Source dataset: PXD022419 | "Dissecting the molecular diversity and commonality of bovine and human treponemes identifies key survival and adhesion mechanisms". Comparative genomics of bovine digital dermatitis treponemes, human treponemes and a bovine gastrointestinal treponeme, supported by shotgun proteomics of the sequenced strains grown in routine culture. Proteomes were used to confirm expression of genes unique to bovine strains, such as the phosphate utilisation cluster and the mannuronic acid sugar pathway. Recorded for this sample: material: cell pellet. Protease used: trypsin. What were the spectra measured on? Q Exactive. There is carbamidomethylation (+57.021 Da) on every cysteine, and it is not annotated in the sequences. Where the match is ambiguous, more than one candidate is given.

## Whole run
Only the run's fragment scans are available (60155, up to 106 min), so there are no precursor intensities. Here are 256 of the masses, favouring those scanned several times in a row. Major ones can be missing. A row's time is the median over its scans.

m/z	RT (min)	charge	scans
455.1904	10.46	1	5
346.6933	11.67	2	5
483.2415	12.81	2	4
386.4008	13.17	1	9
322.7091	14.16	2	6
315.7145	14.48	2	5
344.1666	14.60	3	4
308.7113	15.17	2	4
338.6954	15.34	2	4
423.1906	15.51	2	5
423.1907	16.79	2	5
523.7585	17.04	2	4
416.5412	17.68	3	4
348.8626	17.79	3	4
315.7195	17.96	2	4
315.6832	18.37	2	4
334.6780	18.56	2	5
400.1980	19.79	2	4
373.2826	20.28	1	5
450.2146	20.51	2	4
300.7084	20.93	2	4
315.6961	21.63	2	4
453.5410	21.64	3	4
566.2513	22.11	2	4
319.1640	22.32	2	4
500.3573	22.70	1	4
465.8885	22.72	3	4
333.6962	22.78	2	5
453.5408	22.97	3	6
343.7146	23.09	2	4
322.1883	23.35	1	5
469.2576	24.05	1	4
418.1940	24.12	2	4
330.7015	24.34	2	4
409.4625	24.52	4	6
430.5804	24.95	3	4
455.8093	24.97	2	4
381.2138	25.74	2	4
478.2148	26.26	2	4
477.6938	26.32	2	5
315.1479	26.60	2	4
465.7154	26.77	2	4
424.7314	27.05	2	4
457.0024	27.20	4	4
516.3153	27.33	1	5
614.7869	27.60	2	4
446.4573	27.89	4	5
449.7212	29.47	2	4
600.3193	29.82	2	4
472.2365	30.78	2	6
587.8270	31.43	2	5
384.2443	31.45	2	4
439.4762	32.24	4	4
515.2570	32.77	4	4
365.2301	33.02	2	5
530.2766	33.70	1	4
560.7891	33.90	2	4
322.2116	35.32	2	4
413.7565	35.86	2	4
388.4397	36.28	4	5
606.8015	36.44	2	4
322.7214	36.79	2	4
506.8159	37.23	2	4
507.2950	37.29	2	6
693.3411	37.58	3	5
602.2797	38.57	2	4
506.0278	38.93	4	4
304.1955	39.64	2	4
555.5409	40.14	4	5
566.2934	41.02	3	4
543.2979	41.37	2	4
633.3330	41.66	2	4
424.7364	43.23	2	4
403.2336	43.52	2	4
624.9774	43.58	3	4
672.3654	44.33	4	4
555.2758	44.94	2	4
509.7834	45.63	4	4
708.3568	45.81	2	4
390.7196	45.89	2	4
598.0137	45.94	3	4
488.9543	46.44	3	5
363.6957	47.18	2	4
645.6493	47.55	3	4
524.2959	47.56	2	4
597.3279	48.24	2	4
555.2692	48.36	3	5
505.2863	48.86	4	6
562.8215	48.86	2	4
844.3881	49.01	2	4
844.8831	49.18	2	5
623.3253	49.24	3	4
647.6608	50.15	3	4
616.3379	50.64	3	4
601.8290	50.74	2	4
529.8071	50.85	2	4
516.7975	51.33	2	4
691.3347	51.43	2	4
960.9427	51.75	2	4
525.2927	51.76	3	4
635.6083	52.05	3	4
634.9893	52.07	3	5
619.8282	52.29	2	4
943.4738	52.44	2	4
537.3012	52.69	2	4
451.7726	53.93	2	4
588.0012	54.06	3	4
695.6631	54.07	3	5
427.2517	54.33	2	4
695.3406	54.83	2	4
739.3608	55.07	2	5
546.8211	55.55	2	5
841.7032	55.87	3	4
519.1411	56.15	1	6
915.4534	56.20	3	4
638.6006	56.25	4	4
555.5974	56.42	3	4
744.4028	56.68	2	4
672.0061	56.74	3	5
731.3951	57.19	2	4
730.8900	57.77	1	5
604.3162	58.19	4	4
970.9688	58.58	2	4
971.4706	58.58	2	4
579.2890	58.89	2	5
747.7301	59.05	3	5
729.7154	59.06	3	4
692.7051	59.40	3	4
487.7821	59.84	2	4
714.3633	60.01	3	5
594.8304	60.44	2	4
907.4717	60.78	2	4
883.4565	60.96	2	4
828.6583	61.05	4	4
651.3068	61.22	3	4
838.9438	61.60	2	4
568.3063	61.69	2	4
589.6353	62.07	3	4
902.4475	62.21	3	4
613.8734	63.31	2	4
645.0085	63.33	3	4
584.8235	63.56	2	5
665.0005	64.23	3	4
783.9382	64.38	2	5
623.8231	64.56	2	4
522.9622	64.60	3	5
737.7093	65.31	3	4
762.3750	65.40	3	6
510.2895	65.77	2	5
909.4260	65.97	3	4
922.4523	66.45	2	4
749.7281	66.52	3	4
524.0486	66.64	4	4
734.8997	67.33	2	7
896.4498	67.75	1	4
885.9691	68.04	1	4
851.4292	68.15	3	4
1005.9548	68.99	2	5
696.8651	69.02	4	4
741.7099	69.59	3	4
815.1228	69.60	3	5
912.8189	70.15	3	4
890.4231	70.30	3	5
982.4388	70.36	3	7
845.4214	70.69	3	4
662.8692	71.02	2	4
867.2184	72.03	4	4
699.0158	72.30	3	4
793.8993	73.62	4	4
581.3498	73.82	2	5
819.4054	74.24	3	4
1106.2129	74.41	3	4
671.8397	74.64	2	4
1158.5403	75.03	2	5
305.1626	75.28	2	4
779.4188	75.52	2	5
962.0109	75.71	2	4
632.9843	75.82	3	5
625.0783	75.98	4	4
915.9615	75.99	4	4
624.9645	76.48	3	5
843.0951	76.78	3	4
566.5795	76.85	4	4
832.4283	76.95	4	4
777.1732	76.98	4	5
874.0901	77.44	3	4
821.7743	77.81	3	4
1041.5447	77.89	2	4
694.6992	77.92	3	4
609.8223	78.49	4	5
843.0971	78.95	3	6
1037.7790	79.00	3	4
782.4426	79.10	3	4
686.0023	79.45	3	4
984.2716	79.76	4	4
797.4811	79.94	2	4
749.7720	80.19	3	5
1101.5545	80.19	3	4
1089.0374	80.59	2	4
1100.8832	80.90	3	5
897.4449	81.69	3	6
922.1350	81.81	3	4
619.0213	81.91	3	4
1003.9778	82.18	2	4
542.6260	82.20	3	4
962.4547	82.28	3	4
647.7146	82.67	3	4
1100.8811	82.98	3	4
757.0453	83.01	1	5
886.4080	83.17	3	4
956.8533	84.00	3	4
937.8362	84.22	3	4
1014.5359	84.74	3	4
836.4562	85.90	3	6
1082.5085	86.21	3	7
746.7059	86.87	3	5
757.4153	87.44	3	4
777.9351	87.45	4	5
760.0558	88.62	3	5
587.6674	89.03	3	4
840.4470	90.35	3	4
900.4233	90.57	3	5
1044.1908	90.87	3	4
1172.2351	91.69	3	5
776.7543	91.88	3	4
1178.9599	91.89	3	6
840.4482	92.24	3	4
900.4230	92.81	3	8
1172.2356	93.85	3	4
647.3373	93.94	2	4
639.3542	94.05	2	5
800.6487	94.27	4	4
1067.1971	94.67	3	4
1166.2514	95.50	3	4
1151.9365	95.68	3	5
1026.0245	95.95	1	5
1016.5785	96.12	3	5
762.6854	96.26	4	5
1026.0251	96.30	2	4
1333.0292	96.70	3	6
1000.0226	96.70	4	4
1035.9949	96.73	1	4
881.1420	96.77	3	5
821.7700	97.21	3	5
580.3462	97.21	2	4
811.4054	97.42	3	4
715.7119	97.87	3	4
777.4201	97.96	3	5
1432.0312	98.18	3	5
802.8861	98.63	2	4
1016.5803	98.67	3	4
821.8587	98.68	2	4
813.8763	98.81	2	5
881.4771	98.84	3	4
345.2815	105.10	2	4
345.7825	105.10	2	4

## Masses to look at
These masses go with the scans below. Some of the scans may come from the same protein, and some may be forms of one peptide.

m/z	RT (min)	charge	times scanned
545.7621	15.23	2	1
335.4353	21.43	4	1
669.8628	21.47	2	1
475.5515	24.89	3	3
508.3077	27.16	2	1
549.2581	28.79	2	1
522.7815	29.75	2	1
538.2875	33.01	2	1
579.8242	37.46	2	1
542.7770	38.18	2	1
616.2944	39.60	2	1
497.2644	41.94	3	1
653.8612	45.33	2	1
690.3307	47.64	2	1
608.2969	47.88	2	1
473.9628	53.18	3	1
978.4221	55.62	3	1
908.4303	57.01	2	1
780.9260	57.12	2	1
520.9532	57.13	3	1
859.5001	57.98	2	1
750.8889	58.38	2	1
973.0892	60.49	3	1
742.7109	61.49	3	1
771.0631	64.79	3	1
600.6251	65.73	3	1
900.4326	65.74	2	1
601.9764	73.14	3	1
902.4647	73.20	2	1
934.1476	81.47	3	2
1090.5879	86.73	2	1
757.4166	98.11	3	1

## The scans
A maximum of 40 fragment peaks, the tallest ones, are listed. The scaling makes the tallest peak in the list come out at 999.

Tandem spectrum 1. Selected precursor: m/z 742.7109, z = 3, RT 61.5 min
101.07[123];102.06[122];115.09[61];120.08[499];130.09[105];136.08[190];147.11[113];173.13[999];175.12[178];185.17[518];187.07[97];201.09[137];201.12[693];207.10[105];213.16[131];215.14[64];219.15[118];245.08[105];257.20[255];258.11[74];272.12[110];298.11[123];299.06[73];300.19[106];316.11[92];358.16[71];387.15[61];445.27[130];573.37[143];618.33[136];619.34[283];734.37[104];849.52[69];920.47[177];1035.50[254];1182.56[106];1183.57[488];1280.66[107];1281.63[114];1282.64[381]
Ions assigned: 101.07 imm(Q), 102.06 imm(E), 120.08 imm(F), 130.09 y1-NH3, 136.08 imm(Y), 147.11 y1, 185.17 a2, 213.16 b2, 258.11 DAA internal, 272.12 AAE internal, 298.11 EDA-H2O internal, 316.11 EDA internal, 358.16 LED internal, 387.15 EDAA internal, 445.27 y4, 573.37 y5, 849.52 y7, 1280.66 y11
Suggested sequence: VLEDAAEAFGMQDLYKGQLK - 90%

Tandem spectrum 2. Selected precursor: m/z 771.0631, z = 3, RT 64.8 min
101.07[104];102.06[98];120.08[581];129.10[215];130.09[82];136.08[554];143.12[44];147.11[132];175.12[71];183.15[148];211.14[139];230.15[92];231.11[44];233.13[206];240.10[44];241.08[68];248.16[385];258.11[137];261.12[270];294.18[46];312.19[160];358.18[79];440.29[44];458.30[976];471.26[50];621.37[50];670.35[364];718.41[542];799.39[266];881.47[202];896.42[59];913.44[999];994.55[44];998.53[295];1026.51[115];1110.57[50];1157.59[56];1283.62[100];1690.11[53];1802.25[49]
Ions assigned: 101.07 imm(Q), 102.06 imm(E), 120.08 imm(F), 129.10 y1-H2O, 130.09 y1-NH3, 136.08 imm(Y), 143.12 a2, 147.11 y1, 183.15 PI-CO internal, 211.14 PI internal, 230.15 y2-H2O, 233.13 YP-CO internal, 240.10 QE-H2O internal, 248.16 y2, 258.11 QE internal, 261.12 YP internal, 294.18 PIT-H2O internal, 312.19 PIT internal, 358.18 PYP internal, 440.29 y4-H2O, 458.30 y4, 471.26 PYPI internal, 621.37 y5, 670.35 b6, 718.41 y6, 799.39 b7, 881.47 y7, 896.42 b8-NH3, 913.44 b8, 998.53 a9, 1026.51 b9, 1157.59 y9, 1283.62 b11
Suggested sequence: GLRDLDENIQEFYPYPITK - 99%

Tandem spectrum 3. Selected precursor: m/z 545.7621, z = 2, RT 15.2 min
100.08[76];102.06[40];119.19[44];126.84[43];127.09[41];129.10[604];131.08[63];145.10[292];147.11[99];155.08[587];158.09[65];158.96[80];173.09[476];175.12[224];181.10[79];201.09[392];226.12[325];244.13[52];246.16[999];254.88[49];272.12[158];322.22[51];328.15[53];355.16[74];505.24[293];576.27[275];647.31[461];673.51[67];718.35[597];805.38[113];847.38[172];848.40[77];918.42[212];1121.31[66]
Ions assigned: 102.06 imm(E), 145.10 a2, 155.08 b2-H2O, 158.09 y1-NH3, 173.09 b2, 175.12 y1, 201.09 AE internal, 226.12 b3-H2O, 244.13 b3, 246.16 y2, 272.12 AEA internal, 355.16 b4-H2O, 505.24 y5, 576.27 y6, 647.31 y7, 718.35 y8, 847.38 y9, 918.42 y10
Suggested sequence: ATAEAAAGSDAR - 99%

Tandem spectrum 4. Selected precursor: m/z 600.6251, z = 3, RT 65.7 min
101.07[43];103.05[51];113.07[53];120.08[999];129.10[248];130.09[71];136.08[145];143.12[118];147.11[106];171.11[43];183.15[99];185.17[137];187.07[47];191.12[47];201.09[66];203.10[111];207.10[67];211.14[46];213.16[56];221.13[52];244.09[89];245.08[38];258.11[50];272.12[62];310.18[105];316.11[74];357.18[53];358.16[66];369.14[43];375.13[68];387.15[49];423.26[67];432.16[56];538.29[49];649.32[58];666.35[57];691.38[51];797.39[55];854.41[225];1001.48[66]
Compared with scan 1, the neutral mass is about 426.26 Da lighter. Recurring here: scan 1's b2 and y1. Shifted by that mass: that scan's y7 to 423.26 (y3 here), y11 to 854.41 (y7 here).
Ions assigned: 101.07 imm(Q), 120.08 imm(F), 129.10 y1-H2O, 130.09 y1-NH3, 136.08 imm(Y), 147.11 y1, 185.17 a2, 187.07 DA internal, 201.09 AE internal, 213.16 b2, 244.09 QD internal, 245.08 ED internal, 258.11 DAA internal, 272.12 AAE internal, 310.18 y2, 316.11 EDA internal, 357.18 QDL internal, 358.16 LED internal, 375.13 MQD internal, 387.15 EDAA internal, 423.26 y3, 432.16 GMQD internal, 538.29 y4, 649.32 y5-NH3, 666.35 y5, 797.39 y6, 854.41 y7, 1001.48 y8
Suggested sequence: VLEDAAEAFGMQDLYK - 99%

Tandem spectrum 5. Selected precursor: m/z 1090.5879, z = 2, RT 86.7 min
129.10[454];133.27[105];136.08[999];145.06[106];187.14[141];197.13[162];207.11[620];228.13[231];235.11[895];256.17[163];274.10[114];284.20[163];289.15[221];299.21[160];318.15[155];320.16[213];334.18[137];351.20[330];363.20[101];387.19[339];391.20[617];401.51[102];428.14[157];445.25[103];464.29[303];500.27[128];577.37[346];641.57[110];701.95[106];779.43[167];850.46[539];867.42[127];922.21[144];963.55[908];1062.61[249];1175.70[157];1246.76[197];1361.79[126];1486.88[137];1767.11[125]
Ions assigned: 129.10 y1-H2O, 136.08 imm(Y), 145.06 GS internal, 207.11 a2, 228.13 AVG internal, 235.11 b2, 256.17 VGV internal, 274.10 SDA internal, 284.20 ALV internal, 334.18 b3, 351.20 y3, 363.20 a4, 387.19 SDAL internal, 391.20 b4, 464.29 y4, 577.37 y5, 779.43 y7, 850.46 y8, 963.55 y9, 1062.61 y10, 1175.70 y11, 1246.76 y12, 1361.79 y13
Suggested sequence: YAVGVANGSDALVIASDILGFK - 99%

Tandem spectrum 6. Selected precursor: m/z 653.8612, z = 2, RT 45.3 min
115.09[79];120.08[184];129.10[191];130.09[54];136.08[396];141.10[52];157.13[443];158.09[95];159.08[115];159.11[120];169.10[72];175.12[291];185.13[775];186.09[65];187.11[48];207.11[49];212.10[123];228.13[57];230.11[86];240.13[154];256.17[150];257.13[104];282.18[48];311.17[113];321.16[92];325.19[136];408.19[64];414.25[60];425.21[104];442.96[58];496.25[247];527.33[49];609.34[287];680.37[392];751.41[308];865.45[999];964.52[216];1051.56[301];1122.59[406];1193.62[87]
Ions assigned: 136.08 imm(Y), 157.13 a2, 158.09 y1-NH3, 159.08 AS internal, 159.11 SV-CO internal, 169.10 SV-H2O internal, 175.12 y1, 185.13 b2, 186.09 NA internal, 187.11 SV internal, 212.10 AAS-H2O internal, 230.11 AAS internal, 256.17 b3, 257.13 NAA internal, 321.16 y2-NH3, 325.19 b4-H2O, 408.19 y3-NH3, 425.21 y3, 496.25 y4, 609.34 y5, 680.37 y6, 751.41 y7, 865.45 y8, 964.52 y9, 1051.56 y10, 1122.59 y11, 1193.62 y12
Suggested sequence: IAASVNAAIASYR - 99%

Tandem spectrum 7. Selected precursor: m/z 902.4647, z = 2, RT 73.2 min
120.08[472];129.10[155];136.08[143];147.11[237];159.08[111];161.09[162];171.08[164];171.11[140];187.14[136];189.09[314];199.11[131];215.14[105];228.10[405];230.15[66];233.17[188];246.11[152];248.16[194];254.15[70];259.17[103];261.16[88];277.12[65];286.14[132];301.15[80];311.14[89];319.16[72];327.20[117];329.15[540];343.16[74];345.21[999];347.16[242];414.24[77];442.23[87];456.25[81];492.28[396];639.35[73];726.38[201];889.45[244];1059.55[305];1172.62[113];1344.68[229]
Ions assigned: 120.08 imm(F), 129.10 y1-H2O, 136.08 imm(Y), 147.11 y1, 159.08 GT internal, 161.09 a2, 171.08 b2-H2O, 171.11 IG internal, 187.14 TI-CO internal, 189.09 b2, 199.11 PT internal, 215.14 TI internal, 228.10 b3-H2O, 230.15 y2-H2O, 246.11 b3, 248.16 y2, 286.14 IGD internal, 319.16 a4, 327.20 y3-H2O, 329.15 b4-H2O, 343.16 GDIG internal, 345.21 y3, 347.16 b4, 442.23 b5-H2O, 492.28 y4, 639.35 y5, 726.38 y6, 889.45 y7, 1059.55 y9, 1344.68 y12
Suggested sequence: TSGTIGDIGIYSFFPTK - 99%

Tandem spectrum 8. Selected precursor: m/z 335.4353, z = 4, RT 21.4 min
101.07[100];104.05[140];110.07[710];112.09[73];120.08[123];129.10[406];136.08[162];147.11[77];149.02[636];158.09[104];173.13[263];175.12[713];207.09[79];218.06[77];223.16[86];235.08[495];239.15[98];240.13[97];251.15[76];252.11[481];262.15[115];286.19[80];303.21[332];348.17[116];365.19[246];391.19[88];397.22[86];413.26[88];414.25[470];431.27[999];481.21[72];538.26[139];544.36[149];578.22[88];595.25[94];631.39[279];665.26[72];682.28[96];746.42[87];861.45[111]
Ions assigned: 101.07 imm(Q), 110.07 imm(H), 112.09 imm(R-NH3), 158.09 y1-NH3, 175.12 y1, 223.16 HI-CO internal, 251.15 HI internal, 252.11 NH internal, 286.19 y2-NH3, 303.21 y2, 348.17 b3-NH3, 365.19 b3, 413.26 y3-H2O, 414.25 y3-NH3, 431.27 y3, 481.21 HIDD internal, 544.36 y4, 631.39 y5, 746.42 y6, 861.45 y7
Suggested sequence: LNHIDDSIQKR - 99%

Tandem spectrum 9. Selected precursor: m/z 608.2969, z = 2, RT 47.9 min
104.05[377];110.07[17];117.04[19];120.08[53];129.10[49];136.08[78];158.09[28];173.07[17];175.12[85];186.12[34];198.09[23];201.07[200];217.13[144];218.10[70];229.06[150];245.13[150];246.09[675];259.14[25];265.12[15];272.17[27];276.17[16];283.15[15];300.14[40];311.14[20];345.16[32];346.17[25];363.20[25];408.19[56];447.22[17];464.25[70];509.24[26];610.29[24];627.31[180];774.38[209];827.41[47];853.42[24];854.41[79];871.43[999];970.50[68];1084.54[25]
Ions assigned: 104.05 imm(M), 120.08 imm(F), 136.08 imm(Y), 158.09 y1-NH3, 175.12 y1, 217.13 PF-CO internal, 218.10 a2, 229.06 b2-NH3, 245.13 PF internal, 246.09 b2, 259.14 y2-NH3, 265.12 YT internal, 276.17 y2, 283.15 FY-CO internal, 311.14 FY internal, 345.16 b3, 346.17 y3-NH3, 363.20 y3, 408.19 PFY internal, 447.22 y4-NH3, 464.25 y4, 509.24 PFYT internal, 610.29 y5-NH3, 627.31 y5, 774.38 y6, 853.42 y7-H2O, 854.41 y7-NH3, 871.43 y7, 970.50 y8, 1084.54 y9
Suggested sequence: MNVPFYTSTR - 99%

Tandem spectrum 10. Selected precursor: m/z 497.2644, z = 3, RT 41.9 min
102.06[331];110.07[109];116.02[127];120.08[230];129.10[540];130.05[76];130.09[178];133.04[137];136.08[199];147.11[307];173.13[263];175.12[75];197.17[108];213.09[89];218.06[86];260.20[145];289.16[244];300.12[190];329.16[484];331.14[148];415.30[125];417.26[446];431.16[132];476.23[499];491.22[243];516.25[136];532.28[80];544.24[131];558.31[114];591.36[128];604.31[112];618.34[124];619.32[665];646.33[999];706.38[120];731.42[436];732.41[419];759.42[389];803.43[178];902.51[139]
Ions assigned: 102.06 imm(E), 129.10 y1-H2O, 130.09 y1-NH3, 133.04 imm(C(cam)), 147.11 y1, 260.20 y2, 558.31 b5, 591.36 y5, 706.38 y6, 803.43 y7
Suggested sequence: KVLGCEPDSMLIK - 90%
Apparently also in the isolation window: RGDFIGLISDNRK, 3+, precursor 497.61. Ions: 329.16 b3, 417.26 y3, 476.23 b4, 532.28 y4, 619.32 y5, 646.33 b6, 759.42 b7, 902.51 y8

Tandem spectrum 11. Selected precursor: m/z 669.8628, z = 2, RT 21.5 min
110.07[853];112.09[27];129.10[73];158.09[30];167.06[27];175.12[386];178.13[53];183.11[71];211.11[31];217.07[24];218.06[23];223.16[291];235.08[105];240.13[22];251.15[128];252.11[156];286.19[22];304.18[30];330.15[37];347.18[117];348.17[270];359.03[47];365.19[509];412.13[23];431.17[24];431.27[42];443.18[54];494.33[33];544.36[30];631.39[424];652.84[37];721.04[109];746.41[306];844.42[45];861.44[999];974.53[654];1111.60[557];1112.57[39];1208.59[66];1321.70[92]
The same neutral mass as scan 8, in a different charge state and at about the same time. Shared peaks include scan 8's b3, y1, y3, y4, y5, y6 and y7.
Ions assigned: 110.07 imm(H), 112.09 imm(R-NH3), 158.09 y1-NH3, 175.12 y1, 211.11 b2-NH3, 223.16 HI-CO internal, 251.15 HI internal, 252.11 NH internal, 286.19 y2-NH3, 347.18 b3-H2O, 348.17 b3-NH3, 365.19 b3, 431.17 IDDS internal, 431.27 y3, 544.36 y4, 631.39 y5, 746.41 y6, 844.42 y7-NH3, 861.44 y7, 974.53 y8, 1111.60 y9, 1208.59 y10-NH3
Suggested sequence: LNHIDDSIQKR - 99%

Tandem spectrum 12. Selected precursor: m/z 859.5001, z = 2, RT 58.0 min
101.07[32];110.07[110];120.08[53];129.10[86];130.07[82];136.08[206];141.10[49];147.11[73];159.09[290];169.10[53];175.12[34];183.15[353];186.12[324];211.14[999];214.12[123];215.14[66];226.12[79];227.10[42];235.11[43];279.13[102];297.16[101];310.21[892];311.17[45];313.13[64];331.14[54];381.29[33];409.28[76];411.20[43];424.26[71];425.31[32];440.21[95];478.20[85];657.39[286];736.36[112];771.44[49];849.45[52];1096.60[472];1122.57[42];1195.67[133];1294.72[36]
Ions assigned: 101.07 imm(Q), 129.10 y1-H2O, 147.11 y1, 186.12 a2, 214.12 b2, 297.16 PQA internal, 310.21 VPL internal, 311.17 b3, 409.28 VPLV internal, 411.20 NPQA internal, 424.26 b4, 440.21 PEVN internal, 657.39 y6, 771.44 y7, 1096.60 y10, 1195.67 y11
Suggested sequence: NVPLVVPEVNPQAITK - 99%

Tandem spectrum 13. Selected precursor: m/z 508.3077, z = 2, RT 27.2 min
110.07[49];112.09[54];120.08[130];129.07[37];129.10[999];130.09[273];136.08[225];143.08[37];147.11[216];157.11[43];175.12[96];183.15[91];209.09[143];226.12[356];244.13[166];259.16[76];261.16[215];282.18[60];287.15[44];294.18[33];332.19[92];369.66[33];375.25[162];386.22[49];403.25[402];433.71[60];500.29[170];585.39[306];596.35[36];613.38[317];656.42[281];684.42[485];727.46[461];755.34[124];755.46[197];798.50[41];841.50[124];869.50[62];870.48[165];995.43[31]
Ions assigned: 112.09 imm(R-NH3), 120.08 imm(F), 129.10 y1-H2O, 130.09 y1-NH3, 143.08 AA internal, 147.11 y1, 244.13 y2-NH3, 261.16 y2, 282.18 PIA internal, 287.15 b2-NH3, 332.19 y3, 375.25 a3, 386.22 b3-NH3, 403.25 b3, 500.29 b4, 585.39 a5, 596.35 b5-NH3, 613.38 b5, 656.42 a6, 684.42 b6, 727.46 a7, 755.46 b7, 841.50 a8, 869.50 b8
Suggested sequence: RFVPIAANK - 99%

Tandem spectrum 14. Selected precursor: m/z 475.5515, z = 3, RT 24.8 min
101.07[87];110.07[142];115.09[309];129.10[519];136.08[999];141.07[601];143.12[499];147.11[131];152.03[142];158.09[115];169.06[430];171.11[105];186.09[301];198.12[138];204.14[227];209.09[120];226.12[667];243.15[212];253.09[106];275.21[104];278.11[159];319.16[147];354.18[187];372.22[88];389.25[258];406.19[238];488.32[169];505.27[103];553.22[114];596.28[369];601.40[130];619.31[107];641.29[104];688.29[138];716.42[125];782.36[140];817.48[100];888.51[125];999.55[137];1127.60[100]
Ions assigned: 110.07 imm(H), 136.08 imm(Y), 158.09 y1-NH3, 553.22 b4, 596.28 y5
Suggested sequence: YHHDYIGYNSR - 60%
Apparently also in the isolation window: ANPQQATDLVNKK, 3+, precursor 476.26. Ions: 147.11 y1, 186.09 b2, 275.21 y2, 389.25 y3, 488.32 y4, 601.40 y5, 716.42 y6, 817.48 y7, 888.51 y8

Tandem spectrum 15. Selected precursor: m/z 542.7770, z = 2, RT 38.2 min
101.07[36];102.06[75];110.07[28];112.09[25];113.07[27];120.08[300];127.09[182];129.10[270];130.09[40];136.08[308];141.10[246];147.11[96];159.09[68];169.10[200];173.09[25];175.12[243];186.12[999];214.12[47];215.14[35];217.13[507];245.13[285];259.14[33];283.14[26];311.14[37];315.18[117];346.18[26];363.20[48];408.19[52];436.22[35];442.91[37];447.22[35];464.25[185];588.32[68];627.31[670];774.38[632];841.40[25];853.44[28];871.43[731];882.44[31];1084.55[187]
Compared with scan 9, this peptide measures about 131.04 Da lighter. Recurring here: scan 9's y1, y3, y4, y5, y6 and y7. Shifted by that mass: scan 9's b3 to 214.12 (b2 here).
Ions assigned: 112.09 imm(R-NH3), 120.08 imm(F), 136.08 imm(Y), 175.12 y1, 186.12 a2, 214.12 b2, 217.13 PF-CO internal, 245.13 PF internal, 259.14 y2-NH3, 283.14 FY-CO internal, 311.14 FY internal, 346.18 y3-NH3, 363.20 y3, 408.19 PFY internal, 436.22 y7++, 447.22 y4-NH3, 464.25 y4, 627.31 y5, 774.38 y6, 871.43 y7, 1084.55 p
Suggested sequence: NVPFYTSTR - 99%

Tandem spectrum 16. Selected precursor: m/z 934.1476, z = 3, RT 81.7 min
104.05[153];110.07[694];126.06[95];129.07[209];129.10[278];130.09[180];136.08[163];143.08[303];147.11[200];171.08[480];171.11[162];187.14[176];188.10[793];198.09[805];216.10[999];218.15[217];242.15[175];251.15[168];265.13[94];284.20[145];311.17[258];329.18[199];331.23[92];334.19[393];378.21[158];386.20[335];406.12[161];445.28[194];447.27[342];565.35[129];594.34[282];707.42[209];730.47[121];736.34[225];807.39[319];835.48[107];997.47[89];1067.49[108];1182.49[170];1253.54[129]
Ions assigned: 104.05 imm(M), 110.07 imm(H), 129.10 y1-H2O, 130.09 y1-NH3, 147.11 y1, 171.11 IG internal, 188.10 a2, 198.09 b2-H2O, 216.10 b2, 218.15 y2, 242.15 LQ internal, 251.15 HL internal, 284.20 IGI internal, 311.17 b3-H2O, 329.18 b3, 331.23 y3, 334.19 PVH internal, 386.20 b4, 406.12 CMN internal, 445.28 y4, 447.27 LPVH internal, 594.34 PVHLF internal, 707.42 PVHLFL internal, 736.34 y6, 807.39 y7, 1067.49 y9, 1182.49 y10, 1253.54 y11
Suggested sequence: NTIGILPVHLFLQTADMEACMNLAK - 99%

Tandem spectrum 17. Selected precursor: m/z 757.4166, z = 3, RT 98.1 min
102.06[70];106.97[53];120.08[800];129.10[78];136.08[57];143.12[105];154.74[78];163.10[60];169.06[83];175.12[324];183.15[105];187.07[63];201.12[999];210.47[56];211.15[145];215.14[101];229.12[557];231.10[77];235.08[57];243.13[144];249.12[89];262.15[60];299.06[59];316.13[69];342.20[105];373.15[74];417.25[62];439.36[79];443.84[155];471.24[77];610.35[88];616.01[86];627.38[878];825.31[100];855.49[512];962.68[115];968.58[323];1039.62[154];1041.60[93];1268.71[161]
Ions assigned: 102.06 imm(E), 120.08 imm(F), 175.12 y1, 183.15 PL-CO internal, 201.12 a2, 211.15 PL internal, 215.14 IE-CO internal, 229.12 b2, 243.13 IE internal, 342.20 b3, 417.25 y3, 610.35 y5-NH3, 627.38 y5, 855.49 y7, 968.58 y8, 1039.62 y9
Suggested sequence: DIIEFANTVDLALVEPLLER - 90%

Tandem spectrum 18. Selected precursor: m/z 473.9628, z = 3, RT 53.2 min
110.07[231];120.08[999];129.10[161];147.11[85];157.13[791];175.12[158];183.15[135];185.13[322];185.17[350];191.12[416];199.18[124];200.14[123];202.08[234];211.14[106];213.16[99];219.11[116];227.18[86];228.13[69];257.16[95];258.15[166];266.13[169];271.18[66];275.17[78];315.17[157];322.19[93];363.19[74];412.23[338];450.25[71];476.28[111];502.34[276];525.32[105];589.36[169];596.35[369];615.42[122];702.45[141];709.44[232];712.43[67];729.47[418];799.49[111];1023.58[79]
Ions assigned: 110.07 imm(H), 129.10 y1-H2O, 147.11 y1, 157.13 a2, 185.13 b2, 257.16 y2-H2O, 258.15 y2-NH3, 275.17 y2, 315.17 SNL internal, 322.19 AIH internal, 412.23 y3, 450.25 AIHQ internal, 525.32 y4, 596.35 y5, 709.44 y6, 1023.58 y9
Suggested sequence: ALLVSNLIAIHQK - 99%

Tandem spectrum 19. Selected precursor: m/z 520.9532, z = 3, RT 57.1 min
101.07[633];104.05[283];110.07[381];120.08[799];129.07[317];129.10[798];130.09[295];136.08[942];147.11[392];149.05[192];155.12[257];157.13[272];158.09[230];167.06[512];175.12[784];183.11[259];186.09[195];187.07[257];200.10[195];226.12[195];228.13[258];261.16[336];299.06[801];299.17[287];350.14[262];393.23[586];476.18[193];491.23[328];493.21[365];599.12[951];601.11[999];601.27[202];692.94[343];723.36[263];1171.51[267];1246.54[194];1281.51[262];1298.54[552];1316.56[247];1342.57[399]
Ions assigned: 101.07 a2, 129.07 b2, 129.10 y1-H2O, 130.09 y1-NH3, 136.08 imm(Y), 147.11 y1, 200.10 b3, 261.16 y2, 299.17 ALN internal, 350.14 GEY internal, 723.36 y6
Suggested sequence: GAALNAVQIGEYLNK - 90%

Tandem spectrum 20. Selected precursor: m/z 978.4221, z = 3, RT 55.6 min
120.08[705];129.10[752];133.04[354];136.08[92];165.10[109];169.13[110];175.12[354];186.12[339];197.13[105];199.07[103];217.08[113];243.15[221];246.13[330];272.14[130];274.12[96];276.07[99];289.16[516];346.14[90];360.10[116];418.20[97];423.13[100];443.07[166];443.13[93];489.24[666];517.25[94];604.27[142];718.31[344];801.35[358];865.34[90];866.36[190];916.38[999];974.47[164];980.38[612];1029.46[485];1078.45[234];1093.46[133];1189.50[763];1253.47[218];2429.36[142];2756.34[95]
Ions assigned: 120.08 imm(F), 133.04 imm(C(cam)), 175.12 y1, 243.15 GGK internal, 272.14 y2-NH3, 289.16 y2, 360.10 DED internal, 418.20 y3, 423.13 FCD internal, 489.24 y4, 604.27 y5, 718.31 y6, 801.35 y7-CH4SO, 865.34 y7, 916.38 y8-CH4SO, 974.47 b9, 980.38 y8, 1029.46 y9-CH4SO, 1093.46 y9, 1189.50 y10-CH4SO, 1253.47 y10
Suggested sequence: LGGKPVFCDVDEDTFCIDM[Oxidation]NDAENR - 90%

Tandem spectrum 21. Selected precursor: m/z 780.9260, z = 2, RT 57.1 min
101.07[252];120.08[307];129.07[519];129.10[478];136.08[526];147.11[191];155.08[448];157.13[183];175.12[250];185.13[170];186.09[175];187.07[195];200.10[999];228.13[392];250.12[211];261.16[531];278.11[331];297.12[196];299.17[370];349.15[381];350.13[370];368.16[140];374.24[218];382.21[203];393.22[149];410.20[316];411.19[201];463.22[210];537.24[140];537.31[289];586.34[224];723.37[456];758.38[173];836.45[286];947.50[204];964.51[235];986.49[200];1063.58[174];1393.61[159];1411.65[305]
The same neutral mass as scan 19, in a different charge state and at about the same time. Recurring here: that scan's b2, b3, y1, y2 and y6.
Ions assigned: 101.07 a2, 129.07 b2, 129.10 y1-H2O, 136.08 imm(Y), 147.11 y1, 157.13 AL-CO internal, 185.13 AL internal, 186.09 NA internal, 187.07 GE internal, 200.10 b3, 228.13 LN internal, 261.16 y2, 299.17 ALN internal, 350.13 GEY internal, 374.24 y3, 410.20 b5-NH3, 463.22 IGEY internal, 537.31 y4, 723.37 y6, 836.45 y7, 964.51 y8, 1063.58 y9
Suggested sequence: GAALNAVQIGEYLNK - 99%

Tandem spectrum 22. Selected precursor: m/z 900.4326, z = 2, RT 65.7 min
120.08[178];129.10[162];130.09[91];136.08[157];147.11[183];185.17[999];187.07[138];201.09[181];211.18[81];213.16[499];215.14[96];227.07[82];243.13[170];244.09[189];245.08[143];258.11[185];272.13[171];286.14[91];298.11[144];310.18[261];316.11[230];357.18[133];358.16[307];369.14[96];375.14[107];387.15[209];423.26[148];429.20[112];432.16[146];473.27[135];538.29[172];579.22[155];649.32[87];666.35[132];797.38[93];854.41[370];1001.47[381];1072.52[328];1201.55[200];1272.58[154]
Same neutral mass as scan 4, at another charge and at about the same time. Shared peaks include that scan's y1, y2, y3, y4, y5, y6, y7 and y8.
Ions assigned: 120.08 imm(F), 129.10 y1-H2O, 130.09 y1-NH3, 136.08 imm(Y), 147.11 y1, 185.17 a2, 187.07 DA internal, 201.09 AE internal, 213.16 b2, 215.14 LE-CO internal, 227.07 ED-H2O internal, 243.13 LE internal, 244.09 QD internal, 245.08 ED internal, 258.11 DAA internal, 272.13 AAE internal, 298.11 EDA-H2O internal, 310.18 y2, 316.11 EDA internal, 357.18 QDL internal, 358.16 LED internal, 375.14 MQD internal, 387.15 EDAA internal, 423.26 y3, 429.20 LEDA internal, 432.16 GMQD internal, 538.29 y4, 649.32 y5-NH3, 666.35 y5, 797.38 y6, 854.41 y7, 1001.47 y8, 1072.52 y9, 1201.55 y10, 1272.58 y11
Suggested sequence: VLEDAAEAFGMQDLYK - 99%

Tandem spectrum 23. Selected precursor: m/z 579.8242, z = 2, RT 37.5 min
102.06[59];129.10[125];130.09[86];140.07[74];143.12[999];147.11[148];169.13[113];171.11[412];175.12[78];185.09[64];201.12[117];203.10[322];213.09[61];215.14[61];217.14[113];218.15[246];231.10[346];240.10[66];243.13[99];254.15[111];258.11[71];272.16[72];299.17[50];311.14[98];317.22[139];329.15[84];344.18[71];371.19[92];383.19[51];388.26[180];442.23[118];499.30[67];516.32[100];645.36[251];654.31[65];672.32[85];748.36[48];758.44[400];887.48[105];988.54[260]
Ions assigned: 102.06 imm(E), 129.10 y1-H2O, 130.09 y1-NH3, 143.12 a2, 147.11 y1, 171.11 b2, 201.12 y2-NH3, 203.10 TE-CO internal, 213.09 TE-H2O internal, 215.14 EL-CO internal, 218.15 y2, 231.10 TE internal, 240.10 EQ-H2O internal, 243.13 EL internal, 254.15 b3-H2O, 258.11 EQ internal, 272.16 b3, 299.17 QAV internal, 311.14 EQA-H2O internal, 317.22 y3, 329.15 EQA internal, 344.18 TEL internal, 371.19 LEQ internal, 383.19 b4-H2O, 388.26 y4, 442.23 LEQA internal, 516.32 y5, 645.36 y6, 758.44 y7, 887.48 y8, 988.54 y9
Suggested sequence: AVTELEQAVAK - 99%

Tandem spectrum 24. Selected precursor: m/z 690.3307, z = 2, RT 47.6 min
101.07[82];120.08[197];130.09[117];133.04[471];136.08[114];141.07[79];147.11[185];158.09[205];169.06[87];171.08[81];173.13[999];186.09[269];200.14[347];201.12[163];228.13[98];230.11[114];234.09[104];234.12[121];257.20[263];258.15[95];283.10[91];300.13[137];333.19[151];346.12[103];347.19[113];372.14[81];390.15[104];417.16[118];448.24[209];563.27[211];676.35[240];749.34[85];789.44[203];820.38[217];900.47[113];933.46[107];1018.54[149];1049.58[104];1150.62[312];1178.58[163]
Ions assigned: 120.08 imm(F), 130.09 y1-NH3, 133.04 imm(C(cam)), 147.11 y1, 158.09 a2, 169.06 b2-NH3, 186.09 b2, 283.10 b3-NH3, 300.13 b3, 333.19 y2, 346.12 ANC internal, 749.34 y6, 820.38 y7, 933.46 y8
Suggested sequence: NANFIANCAAWK - 99%
Apparently also in the isolation window: SICTQLIDTAEK, 2+, precursor 689.85. Ions: 201.12 b2, 347.19 y3, 448.24 y4, 563.27 y5, 676.35 y6, 789.44 y7, 1018.54 y9, 1178.58 y10

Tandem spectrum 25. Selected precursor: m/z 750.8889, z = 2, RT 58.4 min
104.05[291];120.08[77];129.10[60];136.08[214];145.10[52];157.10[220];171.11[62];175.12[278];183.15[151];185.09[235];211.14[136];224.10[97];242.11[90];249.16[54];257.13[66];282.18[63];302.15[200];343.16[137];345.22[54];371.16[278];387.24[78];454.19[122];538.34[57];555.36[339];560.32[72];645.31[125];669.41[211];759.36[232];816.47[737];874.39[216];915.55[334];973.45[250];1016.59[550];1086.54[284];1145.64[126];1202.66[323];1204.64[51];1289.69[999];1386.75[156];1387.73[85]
Ions assigned: 104.05 imm(M), 171.11 b2, 175.12 y1, 302.15 b3, 645.31 y5, 759.36 y6, 874.39 y7, 973.45 y8, 1086.54 y9
Suggested sequence: LGMILVDNPMQNR - 99%
Apparently also in the isolation window: IPSGETVFNPLAVR, 2+, precursor 750.42. Ions: 211.14 b2, 345.22 y3, 555.36 y5, 669.41 y6, 816.47 y7, 915.55 y8, 1016.59 y9, 1145.64 y10, 1202.66 y11, 1289.69 y12, 1386.75 y13

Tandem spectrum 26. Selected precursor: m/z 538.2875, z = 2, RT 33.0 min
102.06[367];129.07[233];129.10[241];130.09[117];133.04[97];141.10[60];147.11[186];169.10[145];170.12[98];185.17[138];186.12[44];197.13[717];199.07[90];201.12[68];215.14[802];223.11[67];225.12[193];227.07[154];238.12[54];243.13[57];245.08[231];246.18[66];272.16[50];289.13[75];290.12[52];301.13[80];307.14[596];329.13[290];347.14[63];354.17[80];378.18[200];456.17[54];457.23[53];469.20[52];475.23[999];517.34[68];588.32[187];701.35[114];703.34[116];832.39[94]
Ions assigned: 102.06 a1, 129.10 y1-H2O, 130.09 y1-NH3, 147.11 y1, 227.07 b2-H2O, 245.08 b2, 246.18 y2, 517.34 y5
Suggested sequence: EDNTVSIAVK - 90%
Apparently also in the isolation window: EIEDLPACK, 2+, precursor 537.76. Ions: 243.13 b2, 307.14 y2, 378.18 y3, 475.23 y4, 588.32 y5, 703.34 y6, 832.39 y7

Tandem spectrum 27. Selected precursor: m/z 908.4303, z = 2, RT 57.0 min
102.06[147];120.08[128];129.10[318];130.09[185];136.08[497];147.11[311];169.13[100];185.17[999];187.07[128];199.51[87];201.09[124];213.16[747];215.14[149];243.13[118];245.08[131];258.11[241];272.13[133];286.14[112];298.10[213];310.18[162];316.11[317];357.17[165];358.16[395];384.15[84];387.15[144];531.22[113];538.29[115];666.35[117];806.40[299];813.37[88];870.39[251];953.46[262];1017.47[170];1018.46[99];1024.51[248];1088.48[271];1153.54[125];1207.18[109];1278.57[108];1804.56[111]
Relative to scan 4, the neutral mass is about 15.99 Da heavier. The peaks in common include that scan's b2, y1, y2, y4 and y5. Shifted by that mass: scan 4's y8 to 1017.47.
Ions assigned: 102.06 imm(E), 120.08 imm(F), 129.10 y1-H2O, 130.09 y1-NH3, 136.08 imm(Y), 147.11 y1, 185.17 a2, 187.07 DA internal, 201.09 AE internal, 213.16 b2, 215.14 LE-CO internal, 243.13 LE internal, 245.08 ED internal, 258.11 DAA internal, 272.13 AAE internal, 298.10 EDA-H2O internal, 310.18 y2, 316.11 EDA internal, 357.17 QDL internal, 358.16 LED internal, 387.15 EDAA internal, 538.29 y4, 666.35 y5, 1017.47 y8, 1024.51 y9-CH4SO, 1278.57 b12
Suggested sequence: VLEDAAEAFGM[Oxidation]QDLYK - 99%

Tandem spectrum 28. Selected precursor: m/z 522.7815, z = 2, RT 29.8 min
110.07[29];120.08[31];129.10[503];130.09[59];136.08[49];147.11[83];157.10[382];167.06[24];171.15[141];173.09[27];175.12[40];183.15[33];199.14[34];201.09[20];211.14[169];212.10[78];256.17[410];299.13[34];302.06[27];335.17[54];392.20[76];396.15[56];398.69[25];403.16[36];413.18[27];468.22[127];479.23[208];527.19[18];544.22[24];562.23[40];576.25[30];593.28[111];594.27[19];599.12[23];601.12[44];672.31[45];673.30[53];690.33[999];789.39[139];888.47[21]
Ions assigned: 129.10 a2, 130.09 y1-NH3, 147.11 y1, 157.10 b2, 171.15 VV-CO internal, 199.14 VV internal, 212.10 PN internal, 256.17 b3, 299.13 PNS internal, 335.17 y3, 392.20 y4, 413.18 PNSGG internal, 479.23 y5, 544.22 PNSGGM internal, 576.25 y6-NH3, 593.28 y6, 672.31 y7-H2O, 673.30 y7-NH3, 690.33 y7, 789.39 y8, 888.47 y9
Suggested sequence: GVVVPNSGGMK - 99%

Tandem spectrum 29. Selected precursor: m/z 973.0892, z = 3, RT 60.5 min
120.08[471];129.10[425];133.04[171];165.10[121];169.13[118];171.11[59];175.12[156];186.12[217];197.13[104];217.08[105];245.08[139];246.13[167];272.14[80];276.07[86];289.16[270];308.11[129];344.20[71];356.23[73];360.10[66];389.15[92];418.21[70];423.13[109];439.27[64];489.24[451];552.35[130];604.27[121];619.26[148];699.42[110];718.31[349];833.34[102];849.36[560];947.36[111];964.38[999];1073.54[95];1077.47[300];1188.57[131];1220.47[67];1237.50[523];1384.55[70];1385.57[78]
Relative to scan 20, this peptide measures about 16.00 Da lighter. Recurring here: scan 20's y1, y2, y3, y4, y5 and y6. Moved by the same mass: that scan's y7 to 849.36, y8 to 964.38, y9 to 1077.47, y10 to 1237.50.
Ions assigned: 120.08 imm(F), 133.04 imm(C(cam)), 169.13 PV-CO internal, 171.11 b2, 175.12 y1, 186.12 GK internal, 197.13 PV internal, 217.08 DT internal, 245.08 DE internal, 272.14 y2-NH3, 276.07 CD internal, 289.16 y2, 308.11 FC internal, 344.20 PVF internal, 356.23 b4, 360.10 DED internal, 389.15 CID internal, 418.21 y3, 423.13 FCD internal, 489.24 y4, 552.35 b6, 604.27 y5, 619.26 y10++, 699.42 b7, 718.31 y6, 849.36 y7, 947.36 y8-NH3, 964.38 y8, 1073.54 b10, 1077.47 y9, 1188.57 b11, 1220.47 y10-NH3, 1237.50 y10, 1384.55 y11
Suggested sequence: LGGKPVFCDVDEDTFCIDMNDAENR - 99%

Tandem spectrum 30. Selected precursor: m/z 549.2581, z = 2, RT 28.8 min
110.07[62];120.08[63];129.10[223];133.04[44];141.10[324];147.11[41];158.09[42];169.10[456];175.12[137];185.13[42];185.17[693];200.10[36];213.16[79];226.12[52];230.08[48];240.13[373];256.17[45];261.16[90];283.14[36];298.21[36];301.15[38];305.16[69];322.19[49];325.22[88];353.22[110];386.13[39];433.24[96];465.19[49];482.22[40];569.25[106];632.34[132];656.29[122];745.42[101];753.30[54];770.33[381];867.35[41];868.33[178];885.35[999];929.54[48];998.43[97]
Ions assigned: 120.08 imm(F), 133.04 imm(C(cam)), 158.09 y1-NH3, 175.12 y1, 185.17 a2, 213.16 b2, 230.08 DN internal, 305.16 y2-NH3, 322.19 y2, 465.19 y3-NH3, 482.22 y3, 569.25 y4, 656.29 y5, 753.30 y6-NH3, 770.33 y6, 867.35 y7-H2O, 868.33 y7-NH3, 885.35 y7, 998.43 y8
Suggested sequence: VIDNSSCFR - 99%

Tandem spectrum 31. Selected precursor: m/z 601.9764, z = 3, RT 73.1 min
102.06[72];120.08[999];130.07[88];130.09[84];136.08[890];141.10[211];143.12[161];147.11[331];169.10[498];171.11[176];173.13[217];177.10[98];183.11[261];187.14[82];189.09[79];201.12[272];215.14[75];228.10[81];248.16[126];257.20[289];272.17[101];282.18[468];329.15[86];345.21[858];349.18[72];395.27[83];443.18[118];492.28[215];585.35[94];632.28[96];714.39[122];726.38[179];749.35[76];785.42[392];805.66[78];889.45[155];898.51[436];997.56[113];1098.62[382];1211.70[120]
The same neutral mass as scan 7, at another charge and at about the same time. Shared peaks include scan 7's b2, y1, y2, y3, y4, y6 and y7.
Ions assigned: 120.08 imm(F), 130.09 y1-NH3, 136.08 imm(Y), 143.12 IG-CO internal, 147.11 y1, 171.11 IG internal, 187.14 TI-CO internal, 189.09 b2, 215.14 TI internal, 228.10 b3-H2O, 248.16 y2, 329.15 b4-H2O, 345.21 y3, 492.28 y4, 726.38 y6, 889.45 y7
Suggested sequence: TSGTIGDIGIYSFFPTK - 99%

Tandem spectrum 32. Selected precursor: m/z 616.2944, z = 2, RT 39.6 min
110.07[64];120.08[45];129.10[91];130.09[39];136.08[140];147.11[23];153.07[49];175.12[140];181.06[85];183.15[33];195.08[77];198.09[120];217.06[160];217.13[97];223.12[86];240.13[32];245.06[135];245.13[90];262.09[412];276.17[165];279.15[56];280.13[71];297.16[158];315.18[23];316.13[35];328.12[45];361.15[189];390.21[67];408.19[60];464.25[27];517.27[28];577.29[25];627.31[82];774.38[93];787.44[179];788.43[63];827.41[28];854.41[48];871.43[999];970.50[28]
Against scan 9, this peptide measures about 15.99 Da heavier. Shared peaks include scan 9's y1, y2, y4, y5, y6, y7 and y8. Moved by the same mass: that scan's b2 to 262.09, b3 to 361.15.
Ions assigned: 120.08 imm(F), 136.08 imm(Y), 175.12 y1, 198.09 b2-CH4SO, 217.13 PF-CO internal, 245.06 b2-NH3, 245.13 PF internal, 262.09 b2, 276.17 y2, 297.16 b3-CH4SO, 361.15 b3, 408.19 PFY internal, 464.25 y4, 627.31 y5, 774.38 y6, 854.41 y7-NH3, 871.43 y7, 970.50 y8
Suggested sequence: M[Oxidation]NVPFYTSTR - 99%

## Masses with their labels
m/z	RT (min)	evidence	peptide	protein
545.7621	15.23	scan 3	ATAEAAAGSDAR	UPF0597 protein FUT82_11560 (A0A0B7GYP6)
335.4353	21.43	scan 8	LNHIDDSIQKR	DegT/DnrJ/EryC1/StrS family aminotransferase (A0AAE6IU98)
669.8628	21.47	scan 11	LNHIDDSIQKR	DegT/DnrJ/EryC1/StrS family aminotransferase (A0AAE6IU98)
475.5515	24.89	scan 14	YHHDYIGYNSR (uncertain)	DegT/DnrJ/EryC1/StrS family aminotransferase (A0AAE6IU98), if the peptide is right
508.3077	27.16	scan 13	RFVPIAANK	asd
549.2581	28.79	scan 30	VIDNSSCFR	asd
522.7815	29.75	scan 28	GVVVPNSGGMK	UPF0597 protein FUT82_11560 (A0A0B7GYP6)
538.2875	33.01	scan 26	EDNTVSIAVK	UPF0597 protein FUT82_11560 (A0A0B7GYP6)
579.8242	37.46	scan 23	AVTELEQAVAK	DegT/DnrJ/EryC1/StrS family aminotransferase (A0AAE6IU98)
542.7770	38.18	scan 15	NVPFYTSTR	DegT/DnrJ/EryC1/StrS family aminotransferase (A0AAE6IU98)
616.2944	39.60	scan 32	M[Oxidation]NVPFYTSTR	DegT/DnrJ/EryC1/StrS family aminotransferase (A0AAE6IU98)
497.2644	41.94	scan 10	KVLGCEPDSMLIK	UPF0597 protein FUT82_11560 (A0A0B7GYP6)
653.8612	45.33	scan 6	IAASVNAAIASYR	UPF0597 protein FUT82_11560 (A0A0B7GYP6)
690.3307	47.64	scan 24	NANFIANCAAWK	Dehydrogenase, FMN-dependent (A0A0B7H237)
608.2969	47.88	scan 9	MNVPFYTSTR	DegT/DnrJ/EryC1/StrS family aminotransferase (A0AAE6IU98)
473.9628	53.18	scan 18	ALLVSNLIAIHQK	UPF0597 protein FUT82_11560 (A0A0B7GYP6)
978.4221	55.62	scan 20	LGGKPVFCDVDEDTFCIDM[Oxidation]NDAENR	DegT/DnrJ/EryC1/StrS family aminotransferase (A0AAE6IU98)
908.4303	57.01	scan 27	VLEDAAEAFGM[Oxidation]QDLYK	DegT/DnrJ/EryC1/StrS family aminotransferase (A0AAE6IU98)
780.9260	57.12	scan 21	GAALNAVQIGEYLNK	asd
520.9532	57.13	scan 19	GAALNAVQIGEYLNK	asd
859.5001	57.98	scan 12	NVPLVVPEVNPQAITK	asd
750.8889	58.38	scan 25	LGMILVDNPMQNR	asd
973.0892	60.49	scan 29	LGGKPVFCDVDEDTFCIDMNDAENR	DegT/DnrJ/EryC1/StrS family aminotransferase (A0AAE6IU98)
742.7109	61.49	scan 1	VLEDAAEAFGMQDLYKGQLK	DegT/DnrJ/EryC1/StrS family aminotransferase (A0AAE6IU98)
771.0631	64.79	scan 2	GLRDLDENIQEFYPYPITK	asd
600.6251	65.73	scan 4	VLEDAAEAFGMQDLYK	DegT/DnrJ/EryC1/StrS family aminotransferase (A0AAE6IU98)
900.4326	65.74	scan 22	VLEDAAEAFGMQDLYK	DegT/DnrJ/EryC1/StrS family aminotransferase (A0AAE6IU98)
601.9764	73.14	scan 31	TSGTIGDIGIYSFFPTK	DegT/DnrJ/EryC1/StrS family aminotransferase (A0AAE6IU98)
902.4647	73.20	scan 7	TSGTIGDIGIYSFFPTK	DegT/DnrJ/EryC1/StrS family aminotransferase (A0AAE6IU98)
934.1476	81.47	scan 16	NTIGILPVHLFLQTADMEACMNLAK	DegT/DnrJ/EryC1/StrS family aminotransferase (A0AAE6IU98)
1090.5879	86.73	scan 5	YAVGVANGSDALVIASDILGFK	DegT/DnrJ/EryC1/StrS family aminotransferase (A0AAE6IU98)
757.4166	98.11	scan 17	DIIEFANTVDLALVEPLLER	UPF0597 protein FUT82_11560 (A0A0B7GYP6)

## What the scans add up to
- Scans 1, 4, 5, 7, 8, 9, 11, 15, 16, 20, 22, 23, 27, 29, 31 and 32: 10 peptides of DegT/DnrJ/EryC1/StrS family aminotransferase (FUT82_08610, A0AAE6IU98, Treponema phagedenis). These scans cover residues 1-10, 37-47, 53-74, 96-120, 124-148, 154-190 and 247-257 of its 372 residues. Scan 14 may belong here too.
- Scans 2, 12, 13, 19, 21, 25 and 30: 6 peptides of Aspartate-semialdehyde dehydrogenase (asd, A0AAE6M775, Treponema phagedenis). These scans cover residues 78-86, 90-98, 102-117, 163-181, 255-267 and 307-321 of its 324 residues.
- Scans 3, 6, 10, 17, 18, 26 and 28: 7 peptides of UPF0597 protein FUT82_11560 (FUT82_11560, A0A0B7GYP6, Treponema phagedenis). These scans cover residues 39-51, 62-72, 183-202, 233-254, 296-308 and 369-381 of its 429 residues.